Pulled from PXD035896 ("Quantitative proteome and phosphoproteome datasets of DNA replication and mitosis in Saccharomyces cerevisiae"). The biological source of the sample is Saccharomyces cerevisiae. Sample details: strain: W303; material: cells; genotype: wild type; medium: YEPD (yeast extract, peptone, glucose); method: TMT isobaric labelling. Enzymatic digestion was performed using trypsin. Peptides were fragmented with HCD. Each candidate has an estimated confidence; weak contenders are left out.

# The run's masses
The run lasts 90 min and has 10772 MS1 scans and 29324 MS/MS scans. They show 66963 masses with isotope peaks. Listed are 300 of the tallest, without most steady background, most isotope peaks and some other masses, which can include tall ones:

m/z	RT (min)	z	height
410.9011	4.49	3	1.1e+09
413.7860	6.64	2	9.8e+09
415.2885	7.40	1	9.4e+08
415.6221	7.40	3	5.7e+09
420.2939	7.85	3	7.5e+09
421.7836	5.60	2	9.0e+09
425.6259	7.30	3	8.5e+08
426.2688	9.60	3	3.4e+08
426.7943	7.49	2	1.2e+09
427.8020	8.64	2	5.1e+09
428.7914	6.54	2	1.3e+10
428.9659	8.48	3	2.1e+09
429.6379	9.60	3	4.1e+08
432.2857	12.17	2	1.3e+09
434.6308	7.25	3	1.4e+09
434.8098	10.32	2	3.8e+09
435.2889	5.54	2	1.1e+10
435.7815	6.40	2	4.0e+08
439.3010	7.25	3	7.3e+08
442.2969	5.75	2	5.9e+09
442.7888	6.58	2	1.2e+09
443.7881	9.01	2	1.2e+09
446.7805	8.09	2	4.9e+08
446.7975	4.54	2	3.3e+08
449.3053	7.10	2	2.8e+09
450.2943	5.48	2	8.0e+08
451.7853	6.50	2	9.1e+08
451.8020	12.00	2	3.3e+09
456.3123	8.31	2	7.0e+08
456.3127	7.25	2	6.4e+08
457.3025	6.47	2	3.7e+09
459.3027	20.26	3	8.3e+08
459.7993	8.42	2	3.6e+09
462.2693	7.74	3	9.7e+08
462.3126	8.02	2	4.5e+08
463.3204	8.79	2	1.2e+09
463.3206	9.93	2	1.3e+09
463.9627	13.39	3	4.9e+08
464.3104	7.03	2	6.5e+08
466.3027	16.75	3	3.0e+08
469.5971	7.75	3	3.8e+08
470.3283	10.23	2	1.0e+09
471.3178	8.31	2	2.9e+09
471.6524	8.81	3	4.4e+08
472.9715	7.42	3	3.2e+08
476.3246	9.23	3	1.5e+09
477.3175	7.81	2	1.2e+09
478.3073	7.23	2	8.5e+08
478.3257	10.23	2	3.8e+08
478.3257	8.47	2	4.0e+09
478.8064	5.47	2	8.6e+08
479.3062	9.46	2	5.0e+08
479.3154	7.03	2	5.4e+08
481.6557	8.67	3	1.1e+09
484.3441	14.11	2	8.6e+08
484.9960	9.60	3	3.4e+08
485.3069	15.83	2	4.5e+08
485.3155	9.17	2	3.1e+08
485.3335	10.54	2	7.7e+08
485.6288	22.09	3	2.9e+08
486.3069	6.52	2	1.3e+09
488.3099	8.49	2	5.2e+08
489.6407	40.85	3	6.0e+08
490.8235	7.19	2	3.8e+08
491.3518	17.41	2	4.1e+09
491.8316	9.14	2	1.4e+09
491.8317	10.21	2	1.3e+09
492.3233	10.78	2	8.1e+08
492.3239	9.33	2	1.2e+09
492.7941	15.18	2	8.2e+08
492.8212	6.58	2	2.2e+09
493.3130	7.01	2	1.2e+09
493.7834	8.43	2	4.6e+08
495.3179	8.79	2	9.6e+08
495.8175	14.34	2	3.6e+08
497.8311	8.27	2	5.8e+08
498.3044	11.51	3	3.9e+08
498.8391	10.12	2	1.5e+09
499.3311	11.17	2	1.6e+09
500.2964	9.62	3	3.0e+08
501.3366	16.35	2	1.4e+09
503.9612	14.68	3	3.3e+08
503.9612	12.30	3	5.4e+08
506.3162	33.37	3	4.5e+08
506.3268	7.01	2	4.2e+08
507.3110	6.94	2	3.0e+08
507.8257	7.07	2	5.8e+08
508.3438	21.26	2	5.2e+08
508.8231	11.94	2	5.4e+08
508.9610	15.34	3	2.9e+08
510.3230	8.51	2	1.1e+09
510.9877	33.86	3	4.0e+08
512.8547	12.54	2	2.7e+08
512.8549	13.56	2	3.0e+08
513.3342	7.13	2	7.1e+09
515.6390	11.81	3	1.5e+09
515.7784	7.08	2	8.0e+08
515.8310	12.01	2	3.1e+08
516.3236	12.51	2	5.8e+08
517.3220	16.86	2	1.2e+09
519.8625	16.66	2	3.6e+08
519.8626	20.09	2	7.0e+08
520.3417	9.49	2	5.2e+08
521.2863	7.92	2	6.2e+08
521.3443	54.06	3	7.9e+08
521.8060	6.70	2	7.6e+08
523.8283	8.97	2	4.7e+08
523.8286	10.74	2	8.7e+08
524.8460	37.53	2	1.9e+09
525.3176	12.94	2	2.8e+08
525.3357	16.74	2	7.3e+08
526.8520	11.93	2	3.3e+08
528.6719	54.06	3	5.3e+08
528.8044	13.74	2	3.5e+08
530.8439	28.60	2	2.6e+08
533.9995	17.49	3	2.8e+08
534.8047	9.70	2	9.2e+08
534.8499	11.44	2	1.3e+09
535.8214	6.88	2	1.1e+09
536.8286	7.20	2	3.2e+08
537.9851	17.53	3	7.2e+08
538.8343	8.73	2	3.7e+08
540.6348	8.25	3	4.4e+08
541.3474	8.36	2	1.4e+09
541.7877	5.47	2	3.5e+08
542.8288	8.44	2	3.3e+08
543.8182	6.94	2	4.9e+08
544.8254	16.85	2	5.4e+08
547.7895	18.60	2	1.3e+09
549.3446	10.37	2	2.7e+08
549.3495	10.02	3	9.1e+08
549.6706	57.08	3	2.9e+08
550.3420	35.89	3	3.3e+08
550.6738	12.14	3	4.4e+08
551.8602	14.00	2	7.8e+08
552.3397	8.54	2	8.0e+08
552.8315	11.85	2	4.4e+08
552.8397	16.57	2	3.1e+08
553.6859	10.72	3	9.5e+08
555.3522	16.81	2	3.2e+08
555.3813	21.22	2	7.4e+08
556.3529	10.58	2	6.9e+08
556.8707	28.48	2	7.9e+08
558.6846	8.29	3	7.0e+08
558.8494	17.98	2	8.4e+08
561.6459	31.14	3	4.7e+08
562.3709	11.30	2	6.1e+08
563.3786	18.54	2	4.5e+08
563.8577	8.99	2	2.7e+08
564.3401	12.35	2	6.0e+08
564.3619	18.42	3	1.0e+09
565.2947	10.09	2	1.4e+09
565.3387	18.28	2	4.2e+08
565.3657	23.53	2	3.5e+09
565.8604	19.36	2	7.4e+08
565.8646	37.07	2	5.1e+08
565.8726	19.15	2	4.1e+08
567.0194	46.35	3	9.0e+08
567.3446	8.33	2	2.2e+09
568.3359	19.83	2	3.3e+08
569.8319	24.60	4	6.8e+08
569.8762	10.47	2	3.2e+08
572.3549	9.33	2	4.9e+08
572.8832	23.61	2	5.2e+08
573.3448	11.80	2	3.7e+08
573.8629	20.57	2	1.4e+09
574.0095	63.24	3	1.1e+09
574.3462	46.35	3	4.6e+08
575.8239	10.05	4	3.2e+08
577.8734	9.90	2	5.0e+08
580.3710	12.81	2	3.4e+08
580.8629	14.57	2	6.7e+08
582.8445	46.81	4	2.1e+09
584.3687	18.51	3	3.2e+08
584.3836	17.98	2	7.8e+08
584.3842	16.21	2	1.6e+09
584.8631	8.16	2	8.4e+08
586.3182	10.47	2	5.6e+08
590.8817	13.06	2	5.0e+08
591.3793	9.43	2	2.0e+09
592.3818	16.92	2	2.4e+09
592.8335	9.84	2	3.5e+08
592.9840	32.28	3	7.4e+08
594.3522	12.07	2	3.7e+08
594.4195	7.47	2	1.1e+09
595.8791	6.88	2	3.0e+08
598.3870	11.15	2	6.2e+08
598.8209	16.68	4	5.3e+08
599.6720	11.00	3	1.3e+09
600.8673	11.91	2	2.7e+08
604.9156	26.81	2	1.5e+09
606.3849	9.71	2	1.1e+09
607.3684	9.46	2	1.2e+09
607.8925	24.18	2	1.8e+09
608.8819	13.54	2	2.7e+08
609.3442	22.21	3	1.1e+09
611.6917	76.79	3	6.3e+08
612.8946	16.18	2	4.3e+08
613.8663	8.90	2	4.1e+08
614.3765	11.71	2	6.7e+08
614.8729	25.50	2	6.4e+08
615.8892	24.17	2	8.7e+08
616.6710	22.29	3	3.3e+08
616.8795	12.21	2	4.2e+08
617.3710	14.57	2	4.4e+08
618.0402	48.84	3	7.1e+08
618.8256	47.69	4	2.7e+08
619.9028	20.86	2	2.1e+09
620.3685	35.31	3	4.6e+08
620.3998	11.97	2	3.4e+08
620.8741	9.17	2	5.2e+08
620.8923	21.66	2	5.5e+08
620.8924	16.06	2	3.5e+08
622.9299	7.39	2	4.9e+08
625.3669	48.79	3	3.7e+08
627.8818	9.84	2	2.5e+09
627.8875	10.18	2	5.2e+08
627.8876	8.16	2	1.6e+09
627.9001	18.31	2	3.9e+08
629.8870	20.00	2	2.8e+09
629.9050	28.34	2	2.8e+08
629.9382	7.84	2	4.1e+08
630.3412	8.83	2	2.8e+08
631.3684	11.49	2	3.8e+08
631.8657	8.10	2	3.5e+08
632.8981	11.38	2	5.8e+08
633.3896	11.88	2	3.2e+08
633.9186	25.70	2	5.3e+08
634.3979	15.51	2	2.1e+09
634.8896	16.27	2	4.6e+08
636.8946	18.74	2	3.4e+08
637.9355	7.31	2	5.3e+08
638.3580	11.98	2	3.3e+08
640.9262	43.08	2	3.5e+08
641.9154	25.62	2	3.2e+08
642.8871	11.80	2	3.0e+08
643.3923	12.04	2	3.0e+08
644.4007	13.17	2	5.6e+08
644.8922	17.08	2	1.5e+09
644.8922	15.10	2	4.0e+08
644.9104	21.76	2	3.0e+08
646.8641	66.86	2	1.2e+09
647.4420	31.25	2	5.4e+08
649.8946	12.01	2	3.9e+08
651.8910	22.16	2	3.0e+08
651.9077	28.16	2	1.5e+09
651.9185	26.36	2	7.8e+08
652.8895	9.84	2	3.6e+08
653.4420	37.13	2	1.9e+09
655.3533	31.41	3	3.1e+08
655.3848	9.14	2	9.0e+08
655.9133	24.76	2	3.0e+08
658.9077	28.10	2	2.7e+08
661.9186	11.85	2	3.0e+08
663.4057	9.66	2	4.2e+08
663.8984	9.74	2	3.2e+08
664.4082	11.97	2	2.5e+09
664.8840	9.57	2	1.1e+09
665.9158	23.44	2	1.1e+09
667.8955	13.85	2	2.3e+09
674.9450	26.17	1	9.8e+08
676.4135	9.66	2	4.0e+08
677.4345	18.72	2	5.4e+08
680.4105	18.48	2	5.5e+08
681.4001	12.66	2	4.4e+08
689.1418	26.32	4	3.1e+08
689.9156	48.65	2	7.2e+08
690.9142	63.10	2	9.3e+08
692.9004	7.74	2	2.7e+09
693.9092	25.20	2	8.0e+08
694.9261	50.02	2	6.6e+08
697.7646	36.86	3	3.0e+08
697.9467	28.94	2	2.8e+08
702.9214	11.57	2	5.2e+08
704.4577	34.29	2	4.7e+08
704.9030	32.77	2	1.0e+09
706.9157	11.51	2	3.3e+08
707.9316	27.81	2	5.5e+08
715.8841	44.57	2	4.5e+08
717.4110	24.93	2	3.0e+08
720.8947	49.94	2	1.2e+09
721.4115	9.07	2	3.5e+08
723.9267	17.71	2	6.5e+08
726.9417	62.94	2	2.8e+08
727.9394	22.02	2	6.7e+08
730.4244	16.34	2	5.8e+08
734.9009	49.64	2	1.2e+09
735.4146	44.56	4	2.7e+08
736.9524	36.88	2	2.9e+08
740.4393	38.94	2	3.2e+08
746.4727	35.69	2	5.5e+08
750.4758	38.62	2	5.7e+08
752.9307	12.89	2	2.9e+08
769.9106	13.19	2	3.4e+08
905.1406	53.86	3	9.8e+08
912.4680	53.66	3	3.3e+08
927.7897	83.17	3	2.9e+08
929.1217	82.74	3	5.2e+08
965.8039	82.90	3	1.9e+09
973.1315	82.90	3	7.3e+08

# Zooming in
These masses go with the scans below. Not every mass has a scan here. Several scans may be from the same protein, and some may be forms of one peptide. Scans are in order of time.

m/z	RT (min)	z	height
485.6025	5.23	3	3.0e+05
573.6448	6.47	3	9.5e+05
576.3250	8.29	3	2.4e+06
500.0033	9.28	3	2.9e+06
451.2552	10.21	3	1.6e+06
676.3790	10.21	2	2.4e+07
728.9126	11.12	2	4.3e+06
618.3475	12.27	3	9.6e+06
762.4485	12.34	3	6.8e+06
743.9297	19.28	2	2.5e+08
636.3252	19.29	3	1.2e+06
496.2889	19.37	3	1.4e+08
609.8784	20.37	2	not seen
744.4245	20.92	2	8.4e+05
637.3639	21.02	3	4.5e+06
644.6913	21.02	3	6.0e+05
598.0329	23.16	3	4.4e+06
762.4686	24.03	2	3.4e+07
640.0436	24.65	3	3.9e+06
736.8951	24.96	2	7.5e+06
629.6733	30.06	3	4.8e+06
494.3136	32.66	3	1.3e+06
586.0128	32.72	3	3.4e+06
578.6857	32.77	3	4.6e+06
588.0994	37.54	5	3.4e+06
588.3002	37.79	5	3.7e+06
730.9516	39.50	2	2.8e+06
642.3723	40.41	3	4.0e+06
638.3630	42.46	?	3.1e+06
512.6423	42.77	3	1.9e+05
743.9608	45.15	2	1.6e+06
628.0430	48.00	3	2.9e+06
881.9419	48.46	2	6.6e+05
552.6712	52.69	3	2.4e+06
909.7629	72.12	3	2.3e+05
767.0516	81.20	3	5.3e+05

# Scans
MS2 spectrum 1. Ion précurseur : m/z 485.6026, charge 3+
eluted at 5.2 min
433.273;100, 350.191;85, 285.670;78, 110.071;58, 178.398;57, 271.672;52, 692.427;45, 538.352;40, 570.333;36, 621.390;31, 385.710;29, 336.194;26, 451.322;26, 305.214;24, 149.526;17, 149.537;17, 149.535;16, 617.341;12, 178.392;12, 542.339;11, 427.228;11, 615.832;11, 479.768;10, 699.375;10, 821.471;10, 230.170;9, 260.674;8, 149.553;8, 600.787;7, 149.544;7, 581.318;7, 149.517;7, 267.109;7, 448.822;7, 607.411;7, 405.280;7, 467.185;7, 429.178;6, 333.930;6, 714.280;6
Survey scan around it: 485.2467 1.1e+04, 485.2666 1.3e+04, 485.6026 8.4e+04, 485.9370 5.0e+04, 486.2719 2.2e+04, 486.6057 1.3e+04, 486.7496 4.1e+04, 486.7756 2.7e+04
Sequence: [TMTpro]-QHEAM[Oxidation]SK[TMTpro] [secure]
Peak annotations: 451.32 y1 | 538.35 y2 | 433.27 b1 | 570.33 b2 | 285.67 b2++ | 699.38 b3 | 350.19 b3++ | 385.71 b4++ | 260.67 y2-H2O++ | 621.39 y3-CH4SO | 692.43 y4-CH4SO | 821.47 y5-CH4SO | 405.28 a1 | 542.34 a2 | 267.11 internal HE | 110.07 imm. H | 305.21 tag ion

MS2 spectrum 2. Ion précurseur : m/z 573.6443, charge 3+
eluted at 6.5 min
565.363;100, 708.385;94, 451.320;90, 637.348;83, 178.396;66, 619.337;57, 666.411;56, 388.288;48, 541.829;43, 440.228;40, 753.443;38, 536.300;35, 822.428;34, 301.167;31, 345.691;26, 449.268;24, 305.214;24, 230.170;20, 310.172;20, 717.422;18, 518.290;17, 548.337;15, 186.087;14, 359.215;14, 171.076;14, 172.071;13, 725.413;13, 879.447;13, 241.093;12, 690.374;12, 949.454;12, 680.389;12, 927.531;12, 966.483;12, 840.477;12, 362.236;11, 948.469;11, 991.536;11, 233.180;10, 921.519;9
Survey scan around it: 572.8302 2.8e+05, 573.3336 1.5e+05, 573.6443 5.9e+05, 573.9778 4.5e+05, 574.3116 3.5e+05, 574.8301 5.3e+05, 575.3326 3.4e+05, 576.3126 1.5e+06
Sequence: [TMTpro]-GSSTANGSSTNK[TMTpro] [secure]
Peak annotations: 451.32 y1 | 565.36 y2 | 666.41 y3 | 753.44 y4 | 840.48 y5 | 362.24 b1 | 449.27 b2 | 536.30 b3 | 637.35 b4 | 708.39 b5 | 822.43 b6 | 879.45 b7 | 966.48 b8 | 548.34 y2-NH3 | 518.29 b3-H2O | 619.34 b4-H2O | 690.37 b5-H2O | 948.47 b8-H2O | 949.45 b8-NH3 | 680.39 a5 | 172.07 internal NG | 186.09 internal AN | 305.21 tag ion

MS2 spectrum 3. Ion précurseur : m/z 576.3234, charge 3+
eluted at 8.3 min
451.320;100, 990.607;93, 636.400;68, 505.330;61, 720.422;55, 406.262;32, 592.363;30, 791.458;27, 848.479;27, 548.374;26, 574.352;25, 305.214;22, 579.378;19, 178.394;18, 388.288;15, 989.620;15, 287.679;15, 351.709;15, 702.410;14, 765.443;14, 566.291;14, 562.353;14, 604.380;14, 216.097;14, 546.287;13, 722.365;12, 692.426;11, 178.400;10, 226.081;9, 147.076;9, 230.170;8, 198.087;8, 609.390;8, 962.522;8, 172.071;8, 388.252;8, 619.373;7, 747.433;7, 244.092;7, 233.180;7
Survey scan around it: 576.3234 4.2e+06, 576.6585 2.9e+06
Sequence: [TMTpro]-TVSQAGNEGQK[TMTpro] [secure]
Peak annotations: 451.32 y1 | 579.38 y2 | 636.40 y3 | 765.44 y4 | 406.26 b1 | 505.33 b2 | 592.36 b3 | 720.42 b4 | 791.46 b5 | 848.48 b6 | 962.52 b7 | 562.35 y2-NH3 | 619.37 y3-NH3 | 747.43 y4-H2O | 574.35 b3-H2O | 702.41 b4-H2O | 692.43 a4 | 172.07 internal GN | 198.09 internal SQ-H2O | 216.10 internal SQ | 226.08 internal NE-H2O | 244.09 internal NE | 305.21 tag ion

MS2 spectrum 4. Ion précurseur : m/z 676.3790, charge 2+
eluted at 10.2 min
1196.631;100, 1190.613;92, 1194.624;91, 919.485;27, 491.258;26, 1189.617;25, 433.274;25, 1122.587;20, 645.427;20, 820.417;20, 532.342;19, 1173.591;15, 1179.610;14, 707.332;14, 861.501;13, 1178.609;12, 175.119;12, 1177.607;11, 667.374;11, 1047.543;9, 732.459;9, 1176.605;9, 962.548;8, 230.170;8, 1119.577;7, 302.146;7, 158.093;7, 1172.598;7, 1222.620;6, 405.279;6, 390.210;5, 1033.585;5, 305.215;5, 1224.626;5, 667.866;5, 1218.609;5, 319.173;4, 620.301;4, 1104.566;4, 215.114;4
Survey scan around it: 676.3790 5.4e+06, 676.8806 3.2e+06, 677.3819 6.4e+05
Sequence: [TMTpro]-QVLSETASGR [secure]
Peak annotations: 175.12 y1 | 319.17 y3 | 390.21 y4 | 491.26 y5 | 620.30 y6 | 707.33 y7 | 820.42 y8 | 919.49 y9 | 433.27 b1 | 532.34 b2 | 645.43 b3 | 732.46 b4 | 861.50 b5 | 962.55 b6 | 1033.59 b7 | 158.09 y1-NH3 | 215.11 y2-NH3 | 302.15 y3-NH3 | 405.28 a1 | 667.37 precursor-H2O++ | 667.87 precursor-NH3++ | 305.22 tag ion

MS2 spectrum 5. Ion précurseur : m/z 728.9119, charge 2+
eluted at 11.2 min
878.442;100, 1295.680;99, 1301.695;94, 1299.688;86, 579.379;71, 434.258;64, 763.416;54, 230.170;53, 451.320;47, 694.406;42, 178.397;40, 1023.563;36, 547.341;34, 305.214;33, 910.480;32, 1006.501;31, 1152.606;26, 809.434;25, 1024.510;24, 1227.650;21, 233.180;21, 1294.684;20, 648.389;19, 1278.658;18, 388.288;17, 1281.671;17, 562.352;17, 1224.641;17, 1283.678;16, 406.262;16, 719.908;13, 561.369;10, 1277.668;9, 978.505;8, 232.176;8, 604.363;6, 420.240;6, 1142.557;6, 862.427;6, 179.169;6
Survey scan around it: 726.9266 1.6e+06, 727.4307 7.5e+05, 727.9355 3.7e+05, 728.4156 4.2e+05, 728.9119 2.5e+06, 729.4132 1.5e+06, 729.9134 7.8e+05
Sequence: [TMTpro]-ELTDDQK[TMTpro] [probable]
Peak annotations: 451.32 y1 | 579.38 y2 | 694.41 y3 | 809.43 y4 | 910.48 y5 | 1023.56 y6 | 434.26 b1 | 547.34 b2 | 648.39 b3 | 763.42 b4 | 878.44 b5 | 1006.50 b6 | 561.37 y2-H2O | 562.35 y2-NH3 | 406.26 a1 | 978.51 a6 | 719.91 precursor-H2O++ | 305.21 tag ion

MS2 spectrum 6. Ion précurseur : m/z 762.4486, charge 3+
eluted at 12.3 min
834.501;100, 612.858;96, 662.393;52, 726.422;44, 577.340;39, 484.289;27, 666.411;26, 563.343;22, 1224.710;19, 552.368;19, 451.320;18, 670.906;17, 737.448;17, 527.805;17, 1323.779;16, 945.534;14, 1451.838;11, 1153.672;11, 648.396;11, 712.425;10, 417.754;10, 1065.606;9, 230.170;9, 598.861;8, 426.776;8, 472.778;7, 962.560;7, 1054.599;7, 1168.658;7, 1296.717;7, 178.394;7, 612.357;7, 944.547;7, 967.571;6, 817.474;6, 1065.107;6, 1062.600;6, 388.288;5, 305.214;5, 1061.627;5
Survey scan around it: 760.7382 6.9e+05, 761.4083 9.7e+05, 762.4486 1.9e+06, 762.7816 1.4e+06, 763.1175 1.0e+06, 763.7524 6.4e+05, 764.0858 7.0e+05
Sequence: [TMTpro]-K[TMTpro]DDSVAVQPANTK[TMTpro] [secure]
Peak annotations: 451.32 y1 | 552.37 y2 | 666.41 y3 | 737.45 y4 | 834.50 y5 | 417.75 y5++ | 962.56 y6 | 1061.63 y7 | 426.78 b2++ | 967.57 b3 | 484.29 b3++ | 1054.60 b4 | 527.81 b4++ | 1153.67 b5 | 577.34 b5++ | 1224.71 b6 | 612.86 b6++ | 1323.78 b7 | 662.39 b7++ | 1451.84 b8 | 726.42 b8++ | 648.40 y3-H2O | 817.47 y5-NH3 | 944.55 y6-H2O | 945.53 y6-NH3 | 472.78 y6-H2O++ | 305.21 tag ion

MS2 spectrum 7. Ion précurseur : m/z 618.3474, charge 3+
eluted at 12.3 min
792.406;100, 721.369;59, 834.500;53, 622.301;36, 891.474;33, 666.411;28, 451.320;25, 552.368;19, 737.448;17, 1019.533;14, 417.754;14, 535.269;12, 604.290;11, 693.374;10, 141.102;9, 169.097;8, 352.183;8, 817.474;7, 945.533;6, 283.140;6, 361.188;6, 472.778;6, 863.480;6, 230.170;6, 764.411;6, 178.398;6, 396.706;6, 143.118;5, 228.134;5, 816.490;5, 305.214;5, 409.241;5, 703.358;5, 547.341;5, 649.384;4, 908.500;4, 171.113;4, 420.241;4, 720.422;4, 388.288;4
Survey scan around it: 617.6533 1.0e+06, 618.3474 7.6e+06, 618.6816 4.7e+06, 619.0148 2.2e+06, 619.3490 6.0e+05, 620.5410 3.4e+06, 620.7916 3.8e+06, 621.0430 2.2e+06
Relative to scan 6, this peptide measures about 432.30 Da lighter. The peaks in common include scan 6's y1, y2, y3, y4, y5 and y5++. Shifted by that mass: that scan's b3 to 535.27 (b2 here), b4 to 622.30 (b3 here), b5 to 721.37 (b4 here), b6 to 792.41 (b5 here), b7 to 891.47 (b6 here).
Sequence: [TMTpro]-DDSVAVQPANTK[TMTpro] [secure]
Peak annotations: 451.32 y1 | 552.37 y2 | 666.41 y3 | 737.45 y4 | 834.50 y5 | 417.75 y5++ | 420.24 b1 | 535.27 b2 | 622.30 b3 | 721.37 b4 | 792.41 b5 | 891.47 b6 | 1019.53 b7 | 649.38 y3-NH3 | 720.42 y4-NH3 | 816.49 y5-H2O | 817.47 y5-NH3 | 409.24 y5-NH3++ | 945.53 y6-NH3 | 472.78 y6-H2O++ | 604.29 b3-H2O | 703.36 b4-H2O | 693.37 a4 | 764.41 a5 | 863.48 a6 | 141.10 internal PA-CO | 143.12 internal VA-CO | 169.10 internal PA | 171.11 internal VA | 228.13 internal VQ | 283.14 internal PAN | 305.21 tag ion

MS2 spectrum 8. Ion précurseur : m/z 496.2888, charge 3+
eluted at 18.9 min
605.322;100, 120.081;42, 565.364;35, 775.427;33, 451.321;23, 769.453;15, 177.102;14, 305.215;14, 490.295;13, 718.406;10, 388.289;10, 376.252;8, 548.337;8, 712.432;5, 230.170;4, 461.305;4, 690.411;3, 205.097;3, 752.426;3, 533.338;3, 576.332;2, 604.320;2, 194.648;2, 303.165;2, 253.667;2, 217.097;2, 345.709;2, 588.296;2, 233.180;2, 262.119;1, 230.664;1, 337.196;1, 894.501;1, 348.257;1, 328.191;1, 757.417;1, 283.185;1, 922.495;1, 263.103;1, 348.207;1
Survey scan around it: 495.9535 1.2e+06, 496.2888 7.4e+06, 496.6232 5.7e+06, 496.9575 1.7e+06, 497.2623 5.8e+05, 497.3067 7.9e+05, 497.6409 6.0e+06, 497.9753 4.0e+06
Sequence: [TMTpro]-ANDIGFNK[TMTpro] [secure]
Peak annotations: 451.32 y1 | 565.36 y2 | 283.19 y2++ | 712.43 y3 | 769.45 y4 | 376.25 b1 | 490.30 b2 | 605.32 b3 | 718.41 b4 | 775.43 b5 | 922.50 b6 | 548.34 y2-NH3 | 348.21 y3-NH3++ | 752.43 y4-NH3 | 588.30 b3-NH3 | 757.42 b5-H2O | 348.26 a1 | 690.41 a4 | 894.50 a6 | 177.10 internal GF-CO | 205.10 internal GF | 262.12 internal FN | 120.08 imm. F | 305.22 tag ion

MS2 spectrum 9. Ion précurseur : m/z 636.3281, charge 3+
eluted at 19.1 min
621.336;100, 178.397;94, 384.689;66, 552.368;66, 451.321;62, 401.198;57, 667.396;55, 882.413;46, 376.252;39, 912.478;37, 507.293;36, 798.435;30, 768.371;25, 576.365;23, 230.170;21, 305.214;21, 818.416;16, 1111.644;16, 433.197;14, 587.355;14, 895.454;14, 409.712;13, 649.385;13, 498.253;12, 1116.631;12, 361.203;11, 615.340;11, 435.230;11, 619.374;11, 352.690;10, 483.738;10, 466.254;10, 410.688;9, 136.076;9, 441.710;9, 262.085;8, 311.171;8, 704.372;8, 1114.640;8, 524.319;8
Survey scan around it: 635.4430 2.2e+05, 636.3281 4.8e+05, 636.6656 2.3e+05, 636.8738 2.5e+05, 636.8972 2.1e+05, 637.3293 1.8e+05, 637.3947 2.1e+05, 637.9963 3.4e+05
Sequence: [TMTpro]-AMNM[Oxidation]NLNMDTK[TMTpro] [secure]
Peak annotations: 451.32 y1 | 552.37 y2 | 667.40 y3 | 798.44 y4 | 912.48 y5 | 376.25 b1 | 507.29 b2 | 621.34 b3 | 768.37 b4 | 882.41 b5 | 649.39 y3-H2O | 895.45 y5-NH3 | 704.37 b4-CH4SO | 818.42 b5-CH4SO | 262.09 internal NM[Oxidation] | 305.21 tag ion

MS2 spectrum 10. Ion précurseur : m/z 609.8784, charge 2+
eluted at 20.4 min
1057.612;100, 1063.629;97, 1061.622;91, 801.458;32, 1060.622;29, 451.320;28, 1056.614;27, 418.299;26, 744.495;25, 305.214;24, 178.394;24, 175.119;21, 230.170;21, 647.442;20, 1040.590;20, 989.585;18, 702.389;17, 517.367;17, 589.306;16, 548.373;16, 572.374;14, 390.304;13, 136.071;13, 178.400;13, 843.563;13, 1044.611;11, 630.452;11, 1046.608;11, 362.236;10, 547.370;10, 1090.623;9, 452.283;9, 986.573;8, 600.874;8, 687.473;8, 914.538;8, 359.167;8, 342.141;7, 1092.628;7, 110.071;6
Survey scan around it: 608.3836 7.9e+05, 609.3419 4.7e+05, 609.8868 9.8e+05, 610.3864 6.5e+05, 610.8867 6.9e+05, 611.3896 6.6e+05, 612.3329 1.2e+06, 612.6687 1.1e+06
Sequence: [TMTpro]-LVIGGVSNR [secure]
Peak annotations: 175.12 y1 | 589.31 y6 | 702.39 y7 | 801.46 y8 | 418.30 b1 | 517.37 b2 | 630.45 b3 | 687.47 b4 | 744.50 b5 | 843.56 b6 | 359.17 y3-NH3 | 390.30 a1 | 600.87 precursor-H2O++ | 305.21 tag ion

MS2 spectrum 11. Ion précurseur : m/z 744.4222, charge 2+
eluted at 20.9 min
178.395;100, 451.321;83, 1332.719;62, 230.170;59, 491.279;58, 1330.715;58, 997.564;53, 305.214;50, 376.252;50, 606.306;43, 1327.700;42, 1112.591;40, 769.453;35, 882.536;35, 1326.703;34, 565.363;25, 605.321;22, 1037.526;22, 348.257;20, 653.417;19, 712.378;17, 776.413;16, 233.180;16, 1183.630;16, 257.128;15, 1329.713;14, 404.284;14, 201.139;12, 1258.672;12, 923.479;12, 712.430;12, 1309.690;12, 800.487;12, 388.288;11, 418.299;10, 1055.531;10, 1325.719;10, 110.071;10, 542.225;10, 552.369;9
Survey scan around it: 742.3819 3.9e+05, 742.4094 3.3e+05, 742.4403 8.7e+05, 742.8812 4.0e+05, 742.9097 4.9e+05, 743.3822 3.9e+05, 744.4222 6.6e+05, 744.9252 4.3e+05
Against scan 8, the neutral mass is about 0.99 Da heavier. Recurring here: scan 8's b1, y1, y2, y3 and y4. Shifted by that mass: scan 8's b2 to 491.28, b3 to 606.31, b5 to 776.41, b6 to 923.48.
Sequence: [TMTpro]-AN[Deamidated]DIGFNK[TMTpro] [secure]
Peak annotations: 451.32 y1 | 565.36 y2 | 712.43 y3 | 769.45 y4 | 882.54 y5 | 997.56 y6 | 1112.59 y7 | 376.25 b1 | 491.28 b2 | 606.31 b3 | 776.41 b5 | 923.48 b6 | 1037.53 b7 | 348.26 a1 | 305.21 tag ion

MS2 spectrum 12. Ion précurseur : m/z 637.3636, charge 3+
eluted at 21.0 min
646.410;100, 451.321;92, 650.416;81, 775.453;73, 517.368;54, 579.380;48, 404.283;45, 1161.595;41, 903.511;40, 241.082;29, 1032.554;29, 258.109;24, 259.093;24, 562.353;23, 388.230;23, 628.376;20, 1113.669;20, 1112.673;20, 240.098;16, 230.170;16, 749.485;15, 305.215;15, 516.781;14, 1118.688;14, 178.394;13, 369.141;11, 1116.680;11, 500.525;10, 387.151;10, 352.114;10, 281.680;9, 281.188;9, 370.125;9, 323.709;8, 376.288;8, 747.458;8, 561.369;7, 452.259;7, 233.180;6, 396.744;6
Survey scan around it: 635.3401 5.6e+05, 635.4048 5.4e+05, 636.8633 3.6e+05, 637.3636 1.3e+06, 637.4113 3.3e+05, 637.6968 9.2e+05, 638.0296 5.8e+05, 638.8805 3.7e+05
Sequence: [TMTpro]-VLEEQEEVAQK[TMTpro] [secure]
Peak annotations: 451.32 y1 | 579.38 y2 | 650.42 y3 | 749.49 y4 | 404.28 b1 | 517.37 b2 | 646.41 b3 | 775.45 b4 | 903.51 b5 | 1032.55 b6 | 1161.60 b7 | 561.37 y2-H2O | 562.35 y2-NH3 | 281.68 y2-NH3++ | 376.29 a1 | 747.46 a4 | 240.10 internal EQ-H2O | 241.08 internal EE-H2O | 258.11 internal EQ | 259.09 internal EE | 369.14 internal EEQ-H2O | 387.15 internal EEQ | 305.22 tag ion

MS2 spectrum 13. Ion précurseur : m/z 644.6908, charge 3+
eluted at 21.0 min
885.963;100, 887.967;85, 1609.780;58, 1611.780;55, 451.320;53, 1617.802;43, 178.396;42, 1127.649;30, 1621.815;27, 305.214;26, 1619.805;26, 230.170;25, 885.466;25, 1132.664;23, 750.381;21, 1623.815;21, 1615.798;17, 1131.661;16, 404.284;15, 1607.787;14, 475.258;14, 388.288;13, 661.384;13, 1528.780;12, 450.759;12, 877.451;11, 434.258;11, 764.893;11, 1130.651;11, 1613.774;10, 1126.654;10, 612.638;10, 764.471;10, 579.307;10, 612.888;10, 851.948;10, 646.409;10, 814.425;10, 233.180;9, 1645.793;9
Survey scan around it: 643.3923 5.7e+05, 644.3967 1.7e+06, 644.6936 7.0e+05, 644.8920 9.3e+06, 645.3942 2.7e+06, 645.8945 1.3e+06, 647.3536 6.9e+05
Sequence: unidentified

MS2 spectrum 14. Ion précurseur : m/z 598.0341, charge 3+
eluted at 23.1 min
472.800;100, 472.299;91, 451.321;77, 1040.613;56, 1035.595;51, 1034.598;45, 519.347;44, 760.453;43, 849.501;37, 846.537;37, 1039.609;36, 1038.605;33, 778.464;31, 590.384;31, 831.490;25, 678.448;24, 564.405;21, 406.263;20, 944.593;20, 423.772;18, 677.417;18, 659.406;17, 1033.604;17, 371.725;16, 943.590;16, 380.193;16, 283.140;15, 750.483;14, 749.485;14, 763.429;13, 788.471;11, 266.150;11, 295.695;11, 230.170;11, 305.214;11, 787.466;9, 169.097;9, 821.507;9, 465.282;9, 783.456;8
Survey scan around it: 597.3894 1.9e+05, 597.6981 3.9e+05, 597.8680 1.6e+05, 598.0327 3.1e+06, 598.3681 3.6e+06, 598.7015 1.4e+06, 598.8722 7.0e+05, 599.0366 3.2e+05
Sequence: [TMTpro]-TIASTAPPANIK[TMTpro] [secure]
Peak annotations: 451.32 y1 | 564.41 y2 | 678.45 y3 | 749.49 y4 | 846.54 y5 | 423.77 y5++ | 943.59 y6 | 472.30 y6++ | 406.26 b1 | 519.35 b2 | 590.38 b3 | 677.42 b4 | 778.46 b5 | 849.50 b6 | 659.41 b4-H2O | 760.45 b5-H2O | 831.49 b6-H2O | 821.51 a6 | 169.10 internal AP | 266.15 internal APP | 283.14 internal PAN | 380.19 internal PPAN | 305.21 tag ion | 472.80 y6++ isotope | 944.59 y6 isotope

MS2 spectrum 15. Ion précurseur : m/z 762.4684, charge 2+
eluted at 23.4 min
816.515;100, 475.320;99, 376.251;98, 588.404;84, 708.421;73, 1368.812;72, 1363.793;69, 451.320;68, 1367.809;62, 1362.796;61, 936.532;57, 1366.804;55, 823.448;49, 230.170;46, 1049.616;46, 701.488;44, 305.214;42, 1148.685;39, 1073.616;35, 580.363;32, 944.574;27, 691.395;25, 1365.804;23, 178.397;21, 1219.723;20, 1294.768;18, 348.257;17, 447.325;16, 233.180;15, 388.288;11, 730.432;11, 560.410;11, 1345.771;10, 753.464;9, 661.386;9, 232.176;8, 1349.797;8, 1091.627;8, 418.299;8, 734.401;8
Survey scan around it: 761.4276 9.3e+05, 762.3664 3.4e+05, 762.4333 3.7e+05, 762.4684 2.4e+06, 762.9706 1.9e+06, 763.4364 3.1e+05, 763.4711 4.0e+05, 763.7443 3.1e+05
Sequence: unassigned

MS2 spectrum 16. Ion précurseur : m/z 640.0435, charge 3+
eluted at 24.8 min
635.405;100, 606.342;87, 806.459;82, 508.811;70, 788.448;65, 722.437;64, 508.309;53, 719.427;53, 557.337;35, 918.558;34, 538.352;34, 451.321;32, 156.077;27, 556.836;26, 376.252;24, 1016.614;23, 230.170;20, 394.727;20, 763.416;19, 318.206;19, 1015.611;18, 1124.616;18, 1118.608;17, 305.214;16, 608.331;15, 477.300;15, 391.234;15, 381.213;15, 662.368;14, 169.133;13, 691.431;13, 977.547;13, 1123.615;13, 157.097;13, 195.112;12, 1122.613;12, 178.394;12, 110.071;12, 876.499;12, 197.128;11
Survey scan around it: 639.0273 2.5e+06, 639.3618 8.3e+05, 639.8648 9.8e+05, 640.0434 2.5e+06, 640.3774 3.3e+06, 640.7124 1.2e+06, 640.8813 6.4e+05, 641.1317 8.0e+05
Sequence: [TMTpro]-ATEISPPPVSPSK[TMTpro] [secure]
Peak annotations: 451.32 y1 | 538.35 y2 | 635.41 y3 | 318.21 y3++ | 722.44 y4 | 918.56 y6 | 1015.61 y7 | 508.31 y7++ | 556.84 y8++ | 376.25 b1 | 477.30 b2 | 606.34 b3 | 719.43 b4 | 806.46 b5 | 788.45 b5-H2O | 691.43 a4 | 169.13 internal PV-CO | 195.11 internal PP | 197.13 internal PV | 381.21 internal PPVS | 391.23 internal PPPV | 305.21 tag ion | 557.34 y8++ isotope | 1016.61 y7 isotope

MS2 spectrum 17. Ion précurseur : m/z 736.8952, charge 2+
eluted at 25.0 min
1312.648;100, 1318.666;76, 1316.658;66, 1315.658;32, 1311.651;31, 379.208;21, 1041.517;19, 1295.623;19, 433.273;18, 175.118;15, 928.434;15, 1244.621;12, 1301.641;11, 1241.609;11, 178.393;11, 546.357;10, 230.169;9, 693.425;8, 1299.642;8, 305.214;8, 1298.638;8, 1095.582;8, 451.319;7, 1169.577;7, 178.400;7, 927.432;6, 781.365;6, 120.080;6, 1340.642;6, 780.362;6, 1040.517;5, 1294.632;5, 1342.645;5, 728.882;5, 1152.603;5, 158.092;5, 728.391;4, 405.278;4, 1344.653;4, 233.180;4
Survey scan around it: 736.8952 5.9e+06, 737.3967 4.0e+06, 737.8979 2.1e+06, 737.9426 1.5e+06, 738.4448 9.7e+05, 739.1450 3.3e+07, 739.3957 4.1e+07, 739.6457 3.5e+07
Sequence: [TMTpro]-QLFSGQEGFR [secure]
Peak annotations: 175.12 y1 | 379.21 y3 | 780.36 y7 | 927.43 y8 | 1040.52 y9 | 433.27 b1 | 546.36 b2 | 693.43 b3 | 158.09 y1-NH3 | 405.28 a1 | 120.08 imm. F | 305.21 tag ion

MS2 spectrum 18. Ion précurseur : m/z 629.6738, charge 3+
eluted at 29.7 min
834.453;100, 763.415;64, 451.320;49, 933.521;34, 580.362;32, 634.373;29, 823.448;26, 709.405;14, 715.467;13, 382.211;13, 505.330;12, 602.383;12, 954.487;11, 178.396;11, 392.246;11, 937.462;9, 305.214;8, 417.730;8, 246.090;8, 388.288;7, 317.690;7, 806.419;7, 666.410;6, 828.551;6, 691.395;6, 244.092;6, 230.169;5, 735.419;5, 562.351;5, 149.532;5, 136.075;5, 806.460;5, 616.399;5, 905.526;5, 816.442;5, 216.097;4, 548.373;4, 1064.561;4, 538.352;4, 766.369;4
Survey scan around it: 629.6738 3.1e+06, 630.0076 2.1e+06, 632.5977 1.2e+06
Sequence: [TMTpro]-SLEEAVMNEEK[TMTpro] [secure]
Peak annotations: 451.32 y1 | 580.36 y2 | 709.41 y3 | 823.45 y4 | 954.49 y5 | 392.25 b1 | 505.33 b2 | 634.37 b3 | 763.42 b4 | 834.45 b5 | 933.52 b6 | 1064.56 b7 | 562.35 y2-H2O | 691.40 y3-H2O | 806.42 y4-NH3 | 937.46 y5-NH3 | 816.44 b5-H2O | 735.42 a4 | 806.46 a5 | 905.53 a6 | 216.10 internal NE-CO | 244.09 internal NE | 246.09 internal MN | 305.21 tag ion

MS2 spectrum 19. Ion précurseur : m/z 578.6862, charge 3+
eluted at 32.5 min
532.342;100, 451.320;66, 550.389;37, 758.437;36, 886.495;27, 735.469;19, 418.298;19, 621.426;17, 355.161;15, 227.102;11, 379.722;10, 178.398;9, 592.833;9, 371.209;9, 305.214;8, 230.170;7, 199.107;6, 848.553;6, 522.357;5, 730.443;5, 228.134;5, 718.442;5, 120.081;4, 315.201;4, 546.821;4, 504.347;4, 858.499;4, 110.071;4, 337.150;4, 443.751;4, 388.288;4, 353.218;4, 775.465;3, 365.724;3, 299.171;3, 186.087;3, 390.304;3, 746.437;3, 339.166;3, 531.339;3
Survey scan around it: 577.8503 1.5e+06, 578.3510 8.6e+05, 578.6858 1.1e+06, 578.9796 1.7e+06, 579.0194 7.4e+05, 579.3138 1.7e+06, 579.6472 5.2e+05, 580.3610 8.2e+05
Sequence: [TMTpro]-LNPEQLNAVK[TMTpro] [secure]
Peak annotations: 451.32 y1 | 550.39 y2 | 621.43 y3 | 735.47 y4 | 848.55 y5 | 418.30 b1 | 532.34 b2 | 758.44 b4 | 886.50 b5 | 718.44 y4-NH3 | 390.30 a1 | 504.35 a2 | 730.44 a4 | 858.50 a5 | 186.09 internal NA | 199.11 internal PE-CO | 227.10 internal PE | 228.13 internal LN | 299.17 internal LNA | 337.15 internal PEQ-H2O | 355.16 internal PEQ | 305.21 tag ion

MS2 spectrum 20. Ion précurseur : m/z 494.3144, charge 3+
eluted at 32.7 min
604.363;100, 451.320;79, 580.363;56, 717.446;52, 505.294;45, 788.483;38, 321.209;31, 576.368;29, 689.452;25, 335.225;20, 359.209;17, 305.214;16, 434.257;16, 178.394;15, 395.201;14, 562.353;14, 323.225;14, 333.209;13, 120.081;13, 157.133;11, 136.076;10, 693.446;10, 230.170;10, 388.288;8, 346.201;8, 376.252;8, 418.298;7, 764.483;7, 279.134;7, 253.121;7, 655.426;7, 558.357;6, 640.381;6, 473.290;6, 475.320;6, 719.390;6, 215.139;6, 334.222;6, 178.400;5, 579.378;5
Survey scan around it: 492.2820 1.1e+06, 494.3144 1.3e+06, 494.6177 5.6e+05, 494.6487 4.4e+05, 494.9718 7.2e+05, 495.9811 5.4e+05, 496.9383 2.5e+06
Sequence: [TMTpro]-EAVLAIEK[TMTpro] [secure]
Peak annotations: 451.32 y1 | 580.36 y2 | 693.45 y3 | 764.48 y4 | 434.26 b1 | 505.29 b2 | 604.36 b3 | 717.45 b4 | 788.48 b5 | 562.35 y2-H2O | 576.37 a3 | 689.45 a4 | 305.21 tag ion

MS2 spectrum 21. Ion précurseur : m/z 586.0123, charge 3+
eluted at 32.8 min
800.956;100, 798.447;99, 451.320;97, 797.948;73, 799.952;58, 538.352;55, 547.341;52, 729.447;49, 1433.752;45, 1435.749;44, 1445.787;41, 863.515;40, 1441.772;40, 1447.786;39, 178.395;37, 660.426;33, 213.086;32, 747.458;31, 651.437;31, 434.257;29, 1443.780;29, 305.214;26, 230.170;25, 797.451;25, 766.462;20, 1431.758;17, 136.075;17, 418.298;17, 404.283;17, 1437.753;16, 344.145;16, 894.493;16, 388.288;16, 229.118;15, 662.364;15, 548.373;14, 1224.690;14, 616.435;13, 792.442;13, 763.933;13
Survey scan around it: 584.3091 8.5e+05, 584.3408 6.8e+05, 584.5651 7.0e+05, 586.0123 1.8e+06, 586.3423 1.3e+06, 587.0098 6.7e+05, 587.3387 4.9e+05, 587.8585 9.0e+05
Sequence: no peptide assigned

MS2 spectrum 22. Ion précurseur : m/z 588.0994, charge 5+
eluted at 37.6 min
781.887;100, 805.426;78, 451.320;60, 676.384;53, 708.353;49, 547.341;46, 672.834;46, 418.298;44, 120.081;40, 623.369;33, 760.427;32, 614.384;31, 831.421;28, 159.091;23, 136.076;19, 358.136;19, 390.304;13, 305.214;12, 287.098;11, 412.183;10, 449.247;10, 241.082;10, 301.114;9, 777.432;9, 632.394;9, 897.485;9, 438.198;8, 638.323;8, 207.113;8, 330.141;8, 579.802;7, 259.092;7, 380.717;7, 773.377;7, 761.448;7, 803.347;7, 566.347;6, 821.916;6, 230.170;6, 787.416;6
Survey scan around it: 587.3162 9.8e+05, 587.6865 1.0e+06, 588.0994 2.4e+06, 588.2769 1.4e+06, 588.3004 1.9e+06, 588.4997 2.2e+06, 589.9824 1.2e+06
Sequence: [TMTpro]-IEEELGDNAVFAGENFHHGDK[TMTpro] [secure]
Peak annotations: 451.32 y1 | 566.35 y2 | 623.37 y3 | 760.43 y4 | 380.72 y4++ | 897.49 y5 | 449.25 y5++ | 579.80 y7++ | 672.83 y9++ | 708.35 y10++ | 781.89 y11++ | 831.42 y12++ | 418.30 b1 | 547.34 b2 | 676.38 b3 | 805.43 b4 | 773.38 y11-NH3++ | 787.42 b4-H2O | 390.30 a1 | 777.43 a4 | 241.08 internal EE-H2O | 259.09 internal EE | 287.10 internal GDN | 301.11 internal DNA | 358.14 internal GDNA | 120.08 imm. F | 305.21 tag ion

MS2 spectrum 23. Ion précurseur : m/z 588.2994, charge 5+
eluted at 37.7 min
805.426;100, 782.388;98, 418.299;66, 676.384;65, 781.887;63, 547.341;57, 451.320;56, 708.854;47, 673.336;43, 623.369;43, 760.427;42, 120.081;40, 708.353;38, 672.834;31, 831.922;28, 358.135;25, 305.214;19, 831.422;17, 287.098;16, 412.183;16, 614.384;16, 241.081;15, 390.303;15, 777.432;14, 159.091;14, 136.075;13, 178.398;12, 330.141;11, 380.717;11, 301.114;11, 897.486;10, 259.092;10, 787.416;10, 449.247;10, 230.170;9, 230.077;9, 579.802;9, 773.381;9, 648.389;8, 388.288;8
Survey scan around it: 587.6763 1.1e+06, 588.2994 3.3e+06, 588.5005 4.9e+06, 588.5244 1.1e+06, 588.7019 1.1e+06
Sequence: [TMTpro]-IEEELGDNAVFAGENFHHGDK[TMTpro] selected as M+1 [secure]
Peak annotations: 451.32 y1 | 623.37 y3 | 760.43 y4 | 380.72 y4++ | 897.49 y5 | 449.25 y5++ | 579.80 y7++ | 672.83 y9++ | 708.35 y10++ | 781.89 y11++ | 831.42 y12++ | 418.30 b1 | 547.34 b2 | 676.38 b3 | 805.43 b4 | 773.38 y11-NH3++ | 787.42 b4-H2O | 390.30 a1 | 648.39 a3 | 777.43 a4 | 230.08 internal DN | 241.08 internal EE-H2O | 259.09 internal EE | 287.10 internal GDN | 301.11 internal DNA | 358.14 internal GDNA | 120.08 imm. F | 305.21 tag ion | 673.34 y9++ isotope | 708.85 y10++ isotope | 782.39 y11++ isotope | 831.92 y12++ isotope

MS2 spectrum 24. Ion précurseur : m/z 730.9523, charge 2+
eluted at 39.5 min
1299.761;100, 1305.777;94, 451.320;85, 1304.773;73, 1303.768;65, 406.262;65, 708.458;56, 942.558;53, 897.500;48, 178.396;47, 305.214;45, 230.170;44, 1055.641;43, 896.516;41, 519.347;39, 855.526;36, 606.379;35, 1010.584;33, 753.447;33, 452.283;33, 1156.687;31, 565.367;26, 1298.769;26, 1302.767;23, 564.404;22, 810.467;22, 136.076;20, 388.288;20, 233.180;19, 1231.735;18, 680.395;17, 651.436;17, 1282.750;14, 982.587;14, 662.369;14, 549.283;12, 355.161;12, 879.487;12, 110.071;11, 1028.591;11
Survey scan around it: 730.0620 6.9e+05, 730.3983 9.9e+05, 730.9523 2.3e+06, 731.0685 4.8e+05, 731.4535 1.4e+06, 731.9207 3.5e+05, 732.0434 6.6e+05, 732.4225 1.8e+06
Sequence: [TMTpro]-TLSFGSLK[TMTpro] [secure]
Peak annotations: 451.32 y1 | 564.40 y2 | 651.44 y3 | 708.46 y4 | 855.53 y5 | 942.56 y6 | 1055.64 y7 | 406.26 b1 | 519.35 b2 | 606.38 b3 | 753.45 b4 | 810.47 b5 | 897.50 b6 | 1010.58 b7 | 879.49 b6-H2O | 982.59 a7 | 305.21 tag ion

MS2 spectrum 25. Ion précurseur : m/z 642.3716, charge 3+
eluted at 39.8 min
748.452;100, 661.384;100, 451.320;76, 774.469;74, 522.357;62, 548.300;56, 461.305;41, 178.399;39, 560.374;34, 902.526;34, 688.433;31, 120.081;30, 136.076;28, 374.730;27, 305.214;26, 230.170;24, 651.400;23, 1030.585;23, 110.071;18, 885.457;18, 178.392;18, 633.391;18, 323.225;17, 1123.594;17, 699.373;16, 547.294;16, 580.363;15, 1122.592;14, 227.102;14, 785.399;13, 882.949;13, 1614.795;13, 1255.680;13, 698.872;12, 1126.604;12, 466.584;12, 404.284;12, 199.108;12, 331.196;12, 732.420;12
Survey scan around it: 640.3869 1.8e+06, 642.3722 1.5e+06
Sequence: [TMTpro]-NELLQQFPEAK[TMTpro] [secure]
Peak annotations: 451.32 y1 | 522.36 y2 | 651.40 y3 | 748.45 y4 | 374.73 y4++ | 548.30 b2 | 661.38 b3 | 774.47 b4 | 902.53 b5 | 1030.59 b6 | 633.39 a3 | 199.11 internal PE-CO | 227.10 internal PE | 120.08 imm. F | 305.21 tag ion

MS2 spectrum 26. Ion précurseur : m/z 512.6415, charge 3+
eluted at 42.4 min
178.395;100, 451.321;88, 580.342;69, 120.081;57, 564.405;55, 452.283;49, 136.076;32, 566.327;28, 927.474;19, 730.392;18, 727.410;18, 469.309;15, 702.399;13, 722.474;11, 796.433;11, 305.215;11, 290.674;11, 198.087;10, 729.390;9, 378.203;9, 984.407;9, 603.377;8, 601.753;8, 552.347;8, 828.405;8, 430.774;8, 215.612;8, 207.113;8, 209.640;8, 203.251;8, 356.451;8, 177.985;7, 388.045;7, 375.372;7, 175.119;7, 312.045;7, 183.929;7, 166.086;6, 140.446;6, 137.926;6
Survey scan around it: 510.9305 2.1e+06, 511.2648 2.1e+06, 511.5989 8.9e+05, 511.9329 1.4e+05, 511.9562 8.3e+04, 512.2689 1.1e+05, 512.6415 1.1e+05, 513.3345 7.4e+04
Sequence: [TMTpro]-FQFSSALK[TMTpro] [probable]
Peak annotations: 451.32 y1 | 564.41 y2 | 722.47 y4 | 452.28 b1 | 580.34 b2 | 727.41 b3 | 796.43 b4-H2O | 552.35 a2 | 120.08 imm. F | 305.22 tag ion

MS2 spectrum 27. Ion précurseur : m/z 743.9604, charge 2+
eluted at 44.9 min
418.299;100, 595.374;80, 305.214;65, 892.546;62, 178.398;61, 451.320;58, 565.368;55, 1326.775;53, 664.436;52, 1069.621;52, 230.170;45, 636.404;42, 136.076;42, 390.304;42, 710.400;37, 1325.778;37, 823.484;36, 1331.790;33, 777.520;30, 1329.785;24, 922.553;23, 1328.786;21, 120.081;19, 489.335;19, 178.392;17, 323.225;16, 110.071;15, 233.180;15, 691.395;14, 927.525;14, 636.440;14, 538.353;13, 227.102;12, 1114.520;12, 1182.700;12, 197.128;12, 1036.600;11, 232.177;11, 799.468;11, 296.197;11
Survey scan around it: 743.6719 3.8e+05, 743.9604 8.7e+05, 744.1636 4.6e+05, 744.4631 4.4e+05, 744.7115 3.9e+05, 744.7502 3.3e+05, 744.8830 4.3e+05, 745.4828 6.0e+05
Sequence: [TMTpro]-IFVIDGSK[TMTpro] [secure]
Peak annotations: 451.32 y1 | 538.35 y2 | 595.37 y3 | 710.40 y4 | 823.48 y5 | 922.55 y6 | 1069.62 y7 | 418.30 b1 | 565.37 b2 | 664.44 b3 | 777.52 b4 | 892.55 b5 | 1036.60 b7 | 390.30 a1 | 636.44 a3 | 120.08 imm. F | 305.21 tag ion

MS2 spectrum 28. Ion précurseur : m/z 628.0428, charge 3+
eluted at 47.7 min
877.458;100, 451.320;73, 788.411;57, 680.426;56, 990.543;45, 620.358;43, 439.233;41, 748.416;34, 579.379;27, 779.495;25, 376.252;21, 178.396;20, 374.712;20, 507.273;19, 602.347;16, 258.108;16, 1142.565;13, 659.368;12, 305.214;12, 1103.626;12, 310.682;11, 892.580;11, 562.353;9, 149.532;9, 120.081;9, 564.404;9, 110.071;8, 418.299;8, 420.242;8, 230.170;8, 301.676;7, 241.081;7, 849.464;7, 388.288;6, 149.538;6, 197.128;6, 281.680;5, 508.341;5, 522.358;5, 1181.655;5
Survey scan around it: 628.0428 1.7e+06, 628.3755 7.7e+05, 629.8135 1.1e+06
Sequence: [TMTpro]-DSLQELLVTQK[TMTpro] [secure]
Peak annotations: 451.32 y1 | 579.38 y2 | 680.43 y3 | 779.50 y4 | 892.58 y5 | 420.24 b1 | 507.27 b2 | 620.36 b3 | 748.42 b4 | 877.46 b5 | 990.54 b6 | 1103.63 b7 | 562.35 y2-NH3 | 281.68 y2-NH3++ | 602.35 b3-H2O | 849.46 a5 | 258.11 internal QE | 305.21 tag ion

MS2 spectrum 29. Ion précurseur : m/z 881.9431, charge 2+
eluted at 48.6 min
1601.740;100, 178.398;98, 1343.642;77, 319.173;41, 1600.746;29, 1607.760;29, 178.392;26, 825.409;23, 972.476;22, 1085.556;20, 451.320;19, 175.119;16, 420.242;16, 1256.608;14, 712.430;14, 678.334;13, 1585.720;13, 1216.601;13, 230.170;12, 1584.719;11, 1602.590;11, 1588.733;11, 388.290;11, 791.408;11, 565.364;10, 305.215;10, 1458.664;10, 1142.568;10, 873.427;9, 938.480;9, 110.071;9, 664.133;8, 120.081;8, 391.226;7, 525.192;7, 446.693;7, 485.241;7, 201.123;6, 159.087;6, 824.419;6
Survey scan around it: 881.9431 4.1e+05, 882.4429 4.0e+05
Sequence: [TMTpro]-DSNGFFLMVEGSR [secure]
Peak annotations: 175.12 y1 | 319.17 y3 | 791.41 y7 | 938.48 y8 | 1142.57 y10 | 1256.61 y11 | 1343.64 y12 | 420.24 b1 | 678.33 b4 | 825.41 b5 | 972.48 b6 | 1085.56 b7 | 1216.60 b8 | 873.43 precursor-NH3++ | 120.08 imm. F | 305.22 tag ion

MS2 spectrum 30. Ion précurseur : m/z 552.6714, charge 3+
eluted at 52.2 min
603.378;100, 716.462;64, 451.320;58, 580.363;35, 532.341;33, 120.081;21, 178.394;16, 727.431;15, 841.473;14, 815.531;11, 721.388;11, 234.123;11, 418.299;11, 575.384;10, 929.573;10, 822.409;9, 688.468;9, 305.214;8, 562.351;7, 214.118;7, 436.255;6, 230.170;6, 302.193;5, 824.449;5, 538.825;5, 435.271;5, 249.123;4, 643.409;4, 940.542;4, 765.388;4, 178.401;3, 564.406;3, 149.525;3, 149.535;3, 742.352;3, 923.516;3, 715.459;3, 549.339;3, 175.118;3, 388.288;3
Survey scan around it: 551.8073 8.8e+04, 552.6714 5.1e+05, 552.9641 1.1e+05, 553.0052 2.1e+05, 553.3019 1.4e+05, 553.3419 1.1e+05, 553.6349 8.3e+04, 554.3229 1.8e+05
Sequence: [TMTpro]-INALVNFEK[TMTpro] [secure]
Peak annotations: 451.32 y1 | 580.36 y2 | 727.43 y3 | 841.47 y4 | 940.54 y5 | 418.30 b1 | 532.34 b2 | 603.38 b3 | 716.46 b4 | 815.53 b5 | 929.57 b6 | 562.35 y2-H2O | 824.45 y4-NH3 | 923.52 y5-NH3 | 575.38 a3 | 688.47 a4 | 214.12 internal VN | 120.08 imm. F | 305.21 tag ion

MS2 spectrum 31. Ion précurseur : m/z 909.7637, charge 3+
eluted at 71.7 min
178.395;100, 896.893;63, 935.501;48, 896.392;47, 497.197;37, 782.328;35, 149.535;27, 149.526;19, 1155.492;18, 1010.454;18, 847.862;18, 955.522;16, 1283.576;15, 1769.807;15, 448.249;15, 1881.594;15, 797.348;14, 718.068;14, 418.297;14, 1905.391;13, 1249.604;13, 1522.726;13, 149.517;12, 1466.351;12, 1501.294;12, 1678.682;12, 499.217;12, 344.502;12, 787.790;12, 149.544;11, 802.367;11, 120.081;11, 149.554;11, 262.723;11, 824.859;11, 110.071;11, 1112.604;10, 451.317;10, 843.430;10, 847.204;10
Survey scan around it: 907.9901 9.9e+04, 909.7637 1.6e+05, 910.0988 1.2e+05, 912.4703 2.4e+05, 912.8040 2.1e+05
Sequence: not identified

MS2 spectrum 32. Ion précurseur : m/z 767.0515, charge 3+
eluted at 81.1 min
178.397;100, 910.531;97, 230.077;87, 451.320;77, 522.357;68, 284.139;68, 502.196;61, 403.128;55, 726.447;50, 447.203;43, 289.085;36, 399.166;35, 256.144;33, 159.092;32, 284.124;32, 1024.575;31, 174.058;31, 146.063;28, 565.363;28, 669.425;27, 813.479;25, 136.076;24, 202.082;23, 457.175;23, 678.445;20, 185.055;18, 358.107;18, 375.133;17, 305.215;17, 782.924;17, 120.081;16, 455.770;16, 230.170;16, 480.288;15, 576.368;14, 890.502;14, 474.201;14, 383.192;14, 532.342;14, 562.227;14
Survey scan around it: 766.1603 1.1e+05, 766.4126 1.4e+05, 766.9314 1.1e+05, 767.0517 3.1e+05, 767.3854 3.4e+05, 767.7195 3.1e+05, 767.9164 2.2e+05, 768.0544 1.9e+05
Sequence: [Acetyl]-MDNVVDPWYINPSGFAK[TMTpro] [secure]
Peak annotations: 451.32 y1 | 522.36 y2 | 669.43 y3 | 726.45 y4 | 813.48 y5 | 910.53 y6 | 455.77 y6++ | 1024.58 y7 | 174.06 b1 | 289.09 b2 | 403.13 b3 | 502.20 b4 | 146.06 a1 | 375.13 a3 | 474.20 a4 | 202.08 internal DN-CO | 230.08 internal DN | 256.14 internal PW-CO | 284.14 internal PW | 399.17 internal DPW | 447.20 internal PWY | 562.23 internal DPWY | 120.08 imm. F | 136.08 imm. Y | 159.09 imm. W | 305.22 tag ion

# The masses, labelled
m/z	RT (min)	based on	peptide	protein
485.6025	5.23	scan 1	[TMTpro]-QHEAM[Oxidation]SK[TMTpro]	GIM5
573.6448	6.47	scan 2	[TMTpro]-GSSTANGSSTNK[TMTpro]	PBP4
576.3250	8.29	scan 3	[TMTpro]-TVSQAGNEGQK[TMTpro]	GIM5
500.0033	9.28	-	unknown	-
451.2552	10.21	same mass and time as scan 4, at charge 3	[TMTpro]-QVLSETASGR	PBP4
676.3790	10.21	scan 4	[TMTpro]-QVLSETASGR	PBP4
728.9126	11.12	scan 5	[TMTpro]-ELTDDQK[TMTpro]	IXR1
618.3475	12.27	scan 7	[TMTpro]-DDSVAVQPANTK[TMTpro]	PBP4
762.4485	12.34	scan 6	[TMTpro]-K[TMTpro]DDSVAVQPANTK[TMTpro]	PBP4
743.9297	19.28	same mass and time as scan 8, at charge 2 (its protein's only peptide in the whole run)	[TMTpro]-ANDIGFNK[TMTpro]	RPS29A (rests on one peptide)
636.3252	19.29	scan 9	[TMTpro]-AMNM[Oxidation]NLNMDTK[TMTpro]	IXR1
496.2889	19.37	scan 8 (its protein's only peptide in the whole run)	[TMTpro]-ANDIGFNK[TMTpro]	RPS29A (rests on one peptide)
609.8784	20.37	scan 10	[TMTpro]-LVIGGVSNR	RAX2
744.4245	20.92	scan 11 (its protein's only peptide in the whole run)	[TMTpro]-AN[Deamidated]DIGFNK[TMTpro]	RPS29A (rests on one peptide)
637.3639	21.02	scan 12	[TMTpro]-VLEEQEEVAQK[TMTpro]	ACE2
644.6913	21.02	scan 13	unknown	-
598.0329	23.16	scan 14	[TMTpro]-TIASTAPPANIK[TMTpro]	PBP4
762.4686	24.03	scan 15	unknown	-
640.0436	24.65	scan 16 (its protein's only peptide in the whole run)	[TMTpro]-ATEISPPPVSPSK[TMTpro]	GFD1 (rests on one peptide)
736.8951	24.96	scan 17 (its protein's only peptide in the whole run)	[TMTpro]-QLFSGQEGFR	WHI3 (rests on one peptide)
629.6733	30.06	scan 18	[TMTpro]-SLEEAVMNEEK[TMTpro]	CWC15
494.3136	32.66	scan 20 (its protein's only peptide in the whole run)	[TMTpro]-EAVLAIEK[TMTpro]	GGA1 (rests on one peptide)
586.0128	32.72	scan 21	unknown	-
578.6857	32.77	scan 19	[TMTpro]-LNPEQLNAVK[TMTpro]	GIM5
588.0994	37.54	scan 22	[TMTpro]-IEEELGDNAVFAGENFHHGDK[TMTpro]	ENO1
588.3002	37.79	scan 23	[TMTpro]-IEEELGDNAVFAGENFHHGDK[TMTpro] selected as M+1	ENO1
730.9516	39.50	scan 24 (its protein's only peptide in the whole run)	[TMTpro]-TLSFGSLK[TMTpro]	RRP36 (rests on one peptide)
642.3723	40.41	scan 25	[TMTpro]-NELLQQFPEAK[TMTpro]	IXR1
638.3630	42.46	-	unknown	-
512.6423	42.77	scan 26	[TMTpro]-FQFSSALK[TMTpro]	SPF1
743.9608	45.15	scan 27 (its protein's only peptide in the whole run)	[TMTpro]-IFVIDGSK[TMTpro]	STE24 (rests on one peptide)
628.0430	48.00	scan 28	[TMTpro]-DSLQELLVTQK[TMTpro]	CWC15
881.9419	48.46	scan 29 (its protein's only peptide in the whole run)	[TMTpro]-DSNGFFLMVEGSR	PHO8 (rests on one peptide)
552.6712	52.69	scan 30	[TMTpro]-INALVNFEK[TMTpro]	RAX2
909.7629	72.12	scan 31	unknown	-
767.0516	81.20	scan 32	[Acetyl]-MDNVVDPWYINPSGFAK[TMTpro]	ACE2

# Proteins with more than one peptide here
- Scans 1, 3 and 19: 3 peptides of Prefoldin subunit 5 (GIM5, Q04493). These scans cover residues 11-20, 53-63 and 144-150 of its 163 residues.
- Scans 2, 4, 6, 7 and 14: 5 peptides of Protein PBP4 (PBP4, Q07362). These scans cover residues 65-77, 80-103 and 143-152 of its 185 residues.
- Scans 5, 9 and 25: 3 peptides of Intrastrand cross-link recognition protein (IXR1, P33417). These scans cover residues 377-387, 401-407 and 515-525 of its 597 residues.
- Scans 10 and 30: 2 peptides of Bud site selection protein RAX2 (RAX2, Q12465). These scans cover residues 652-660 and 899-907 of its 1220 residues.
- Scans 12 and 32: 2 peptides of Metallothionein expression activator (ACE2, P21192). These scans cover residues 1-17 and 229-239 of its 770 residues.
- Scans 18 and 28: 2 peptides of Pre-mRNA-splicing factor CWC15 (CWC15, Q03772). These scans cover residues 62-72 and 92-102 of its 175 residues.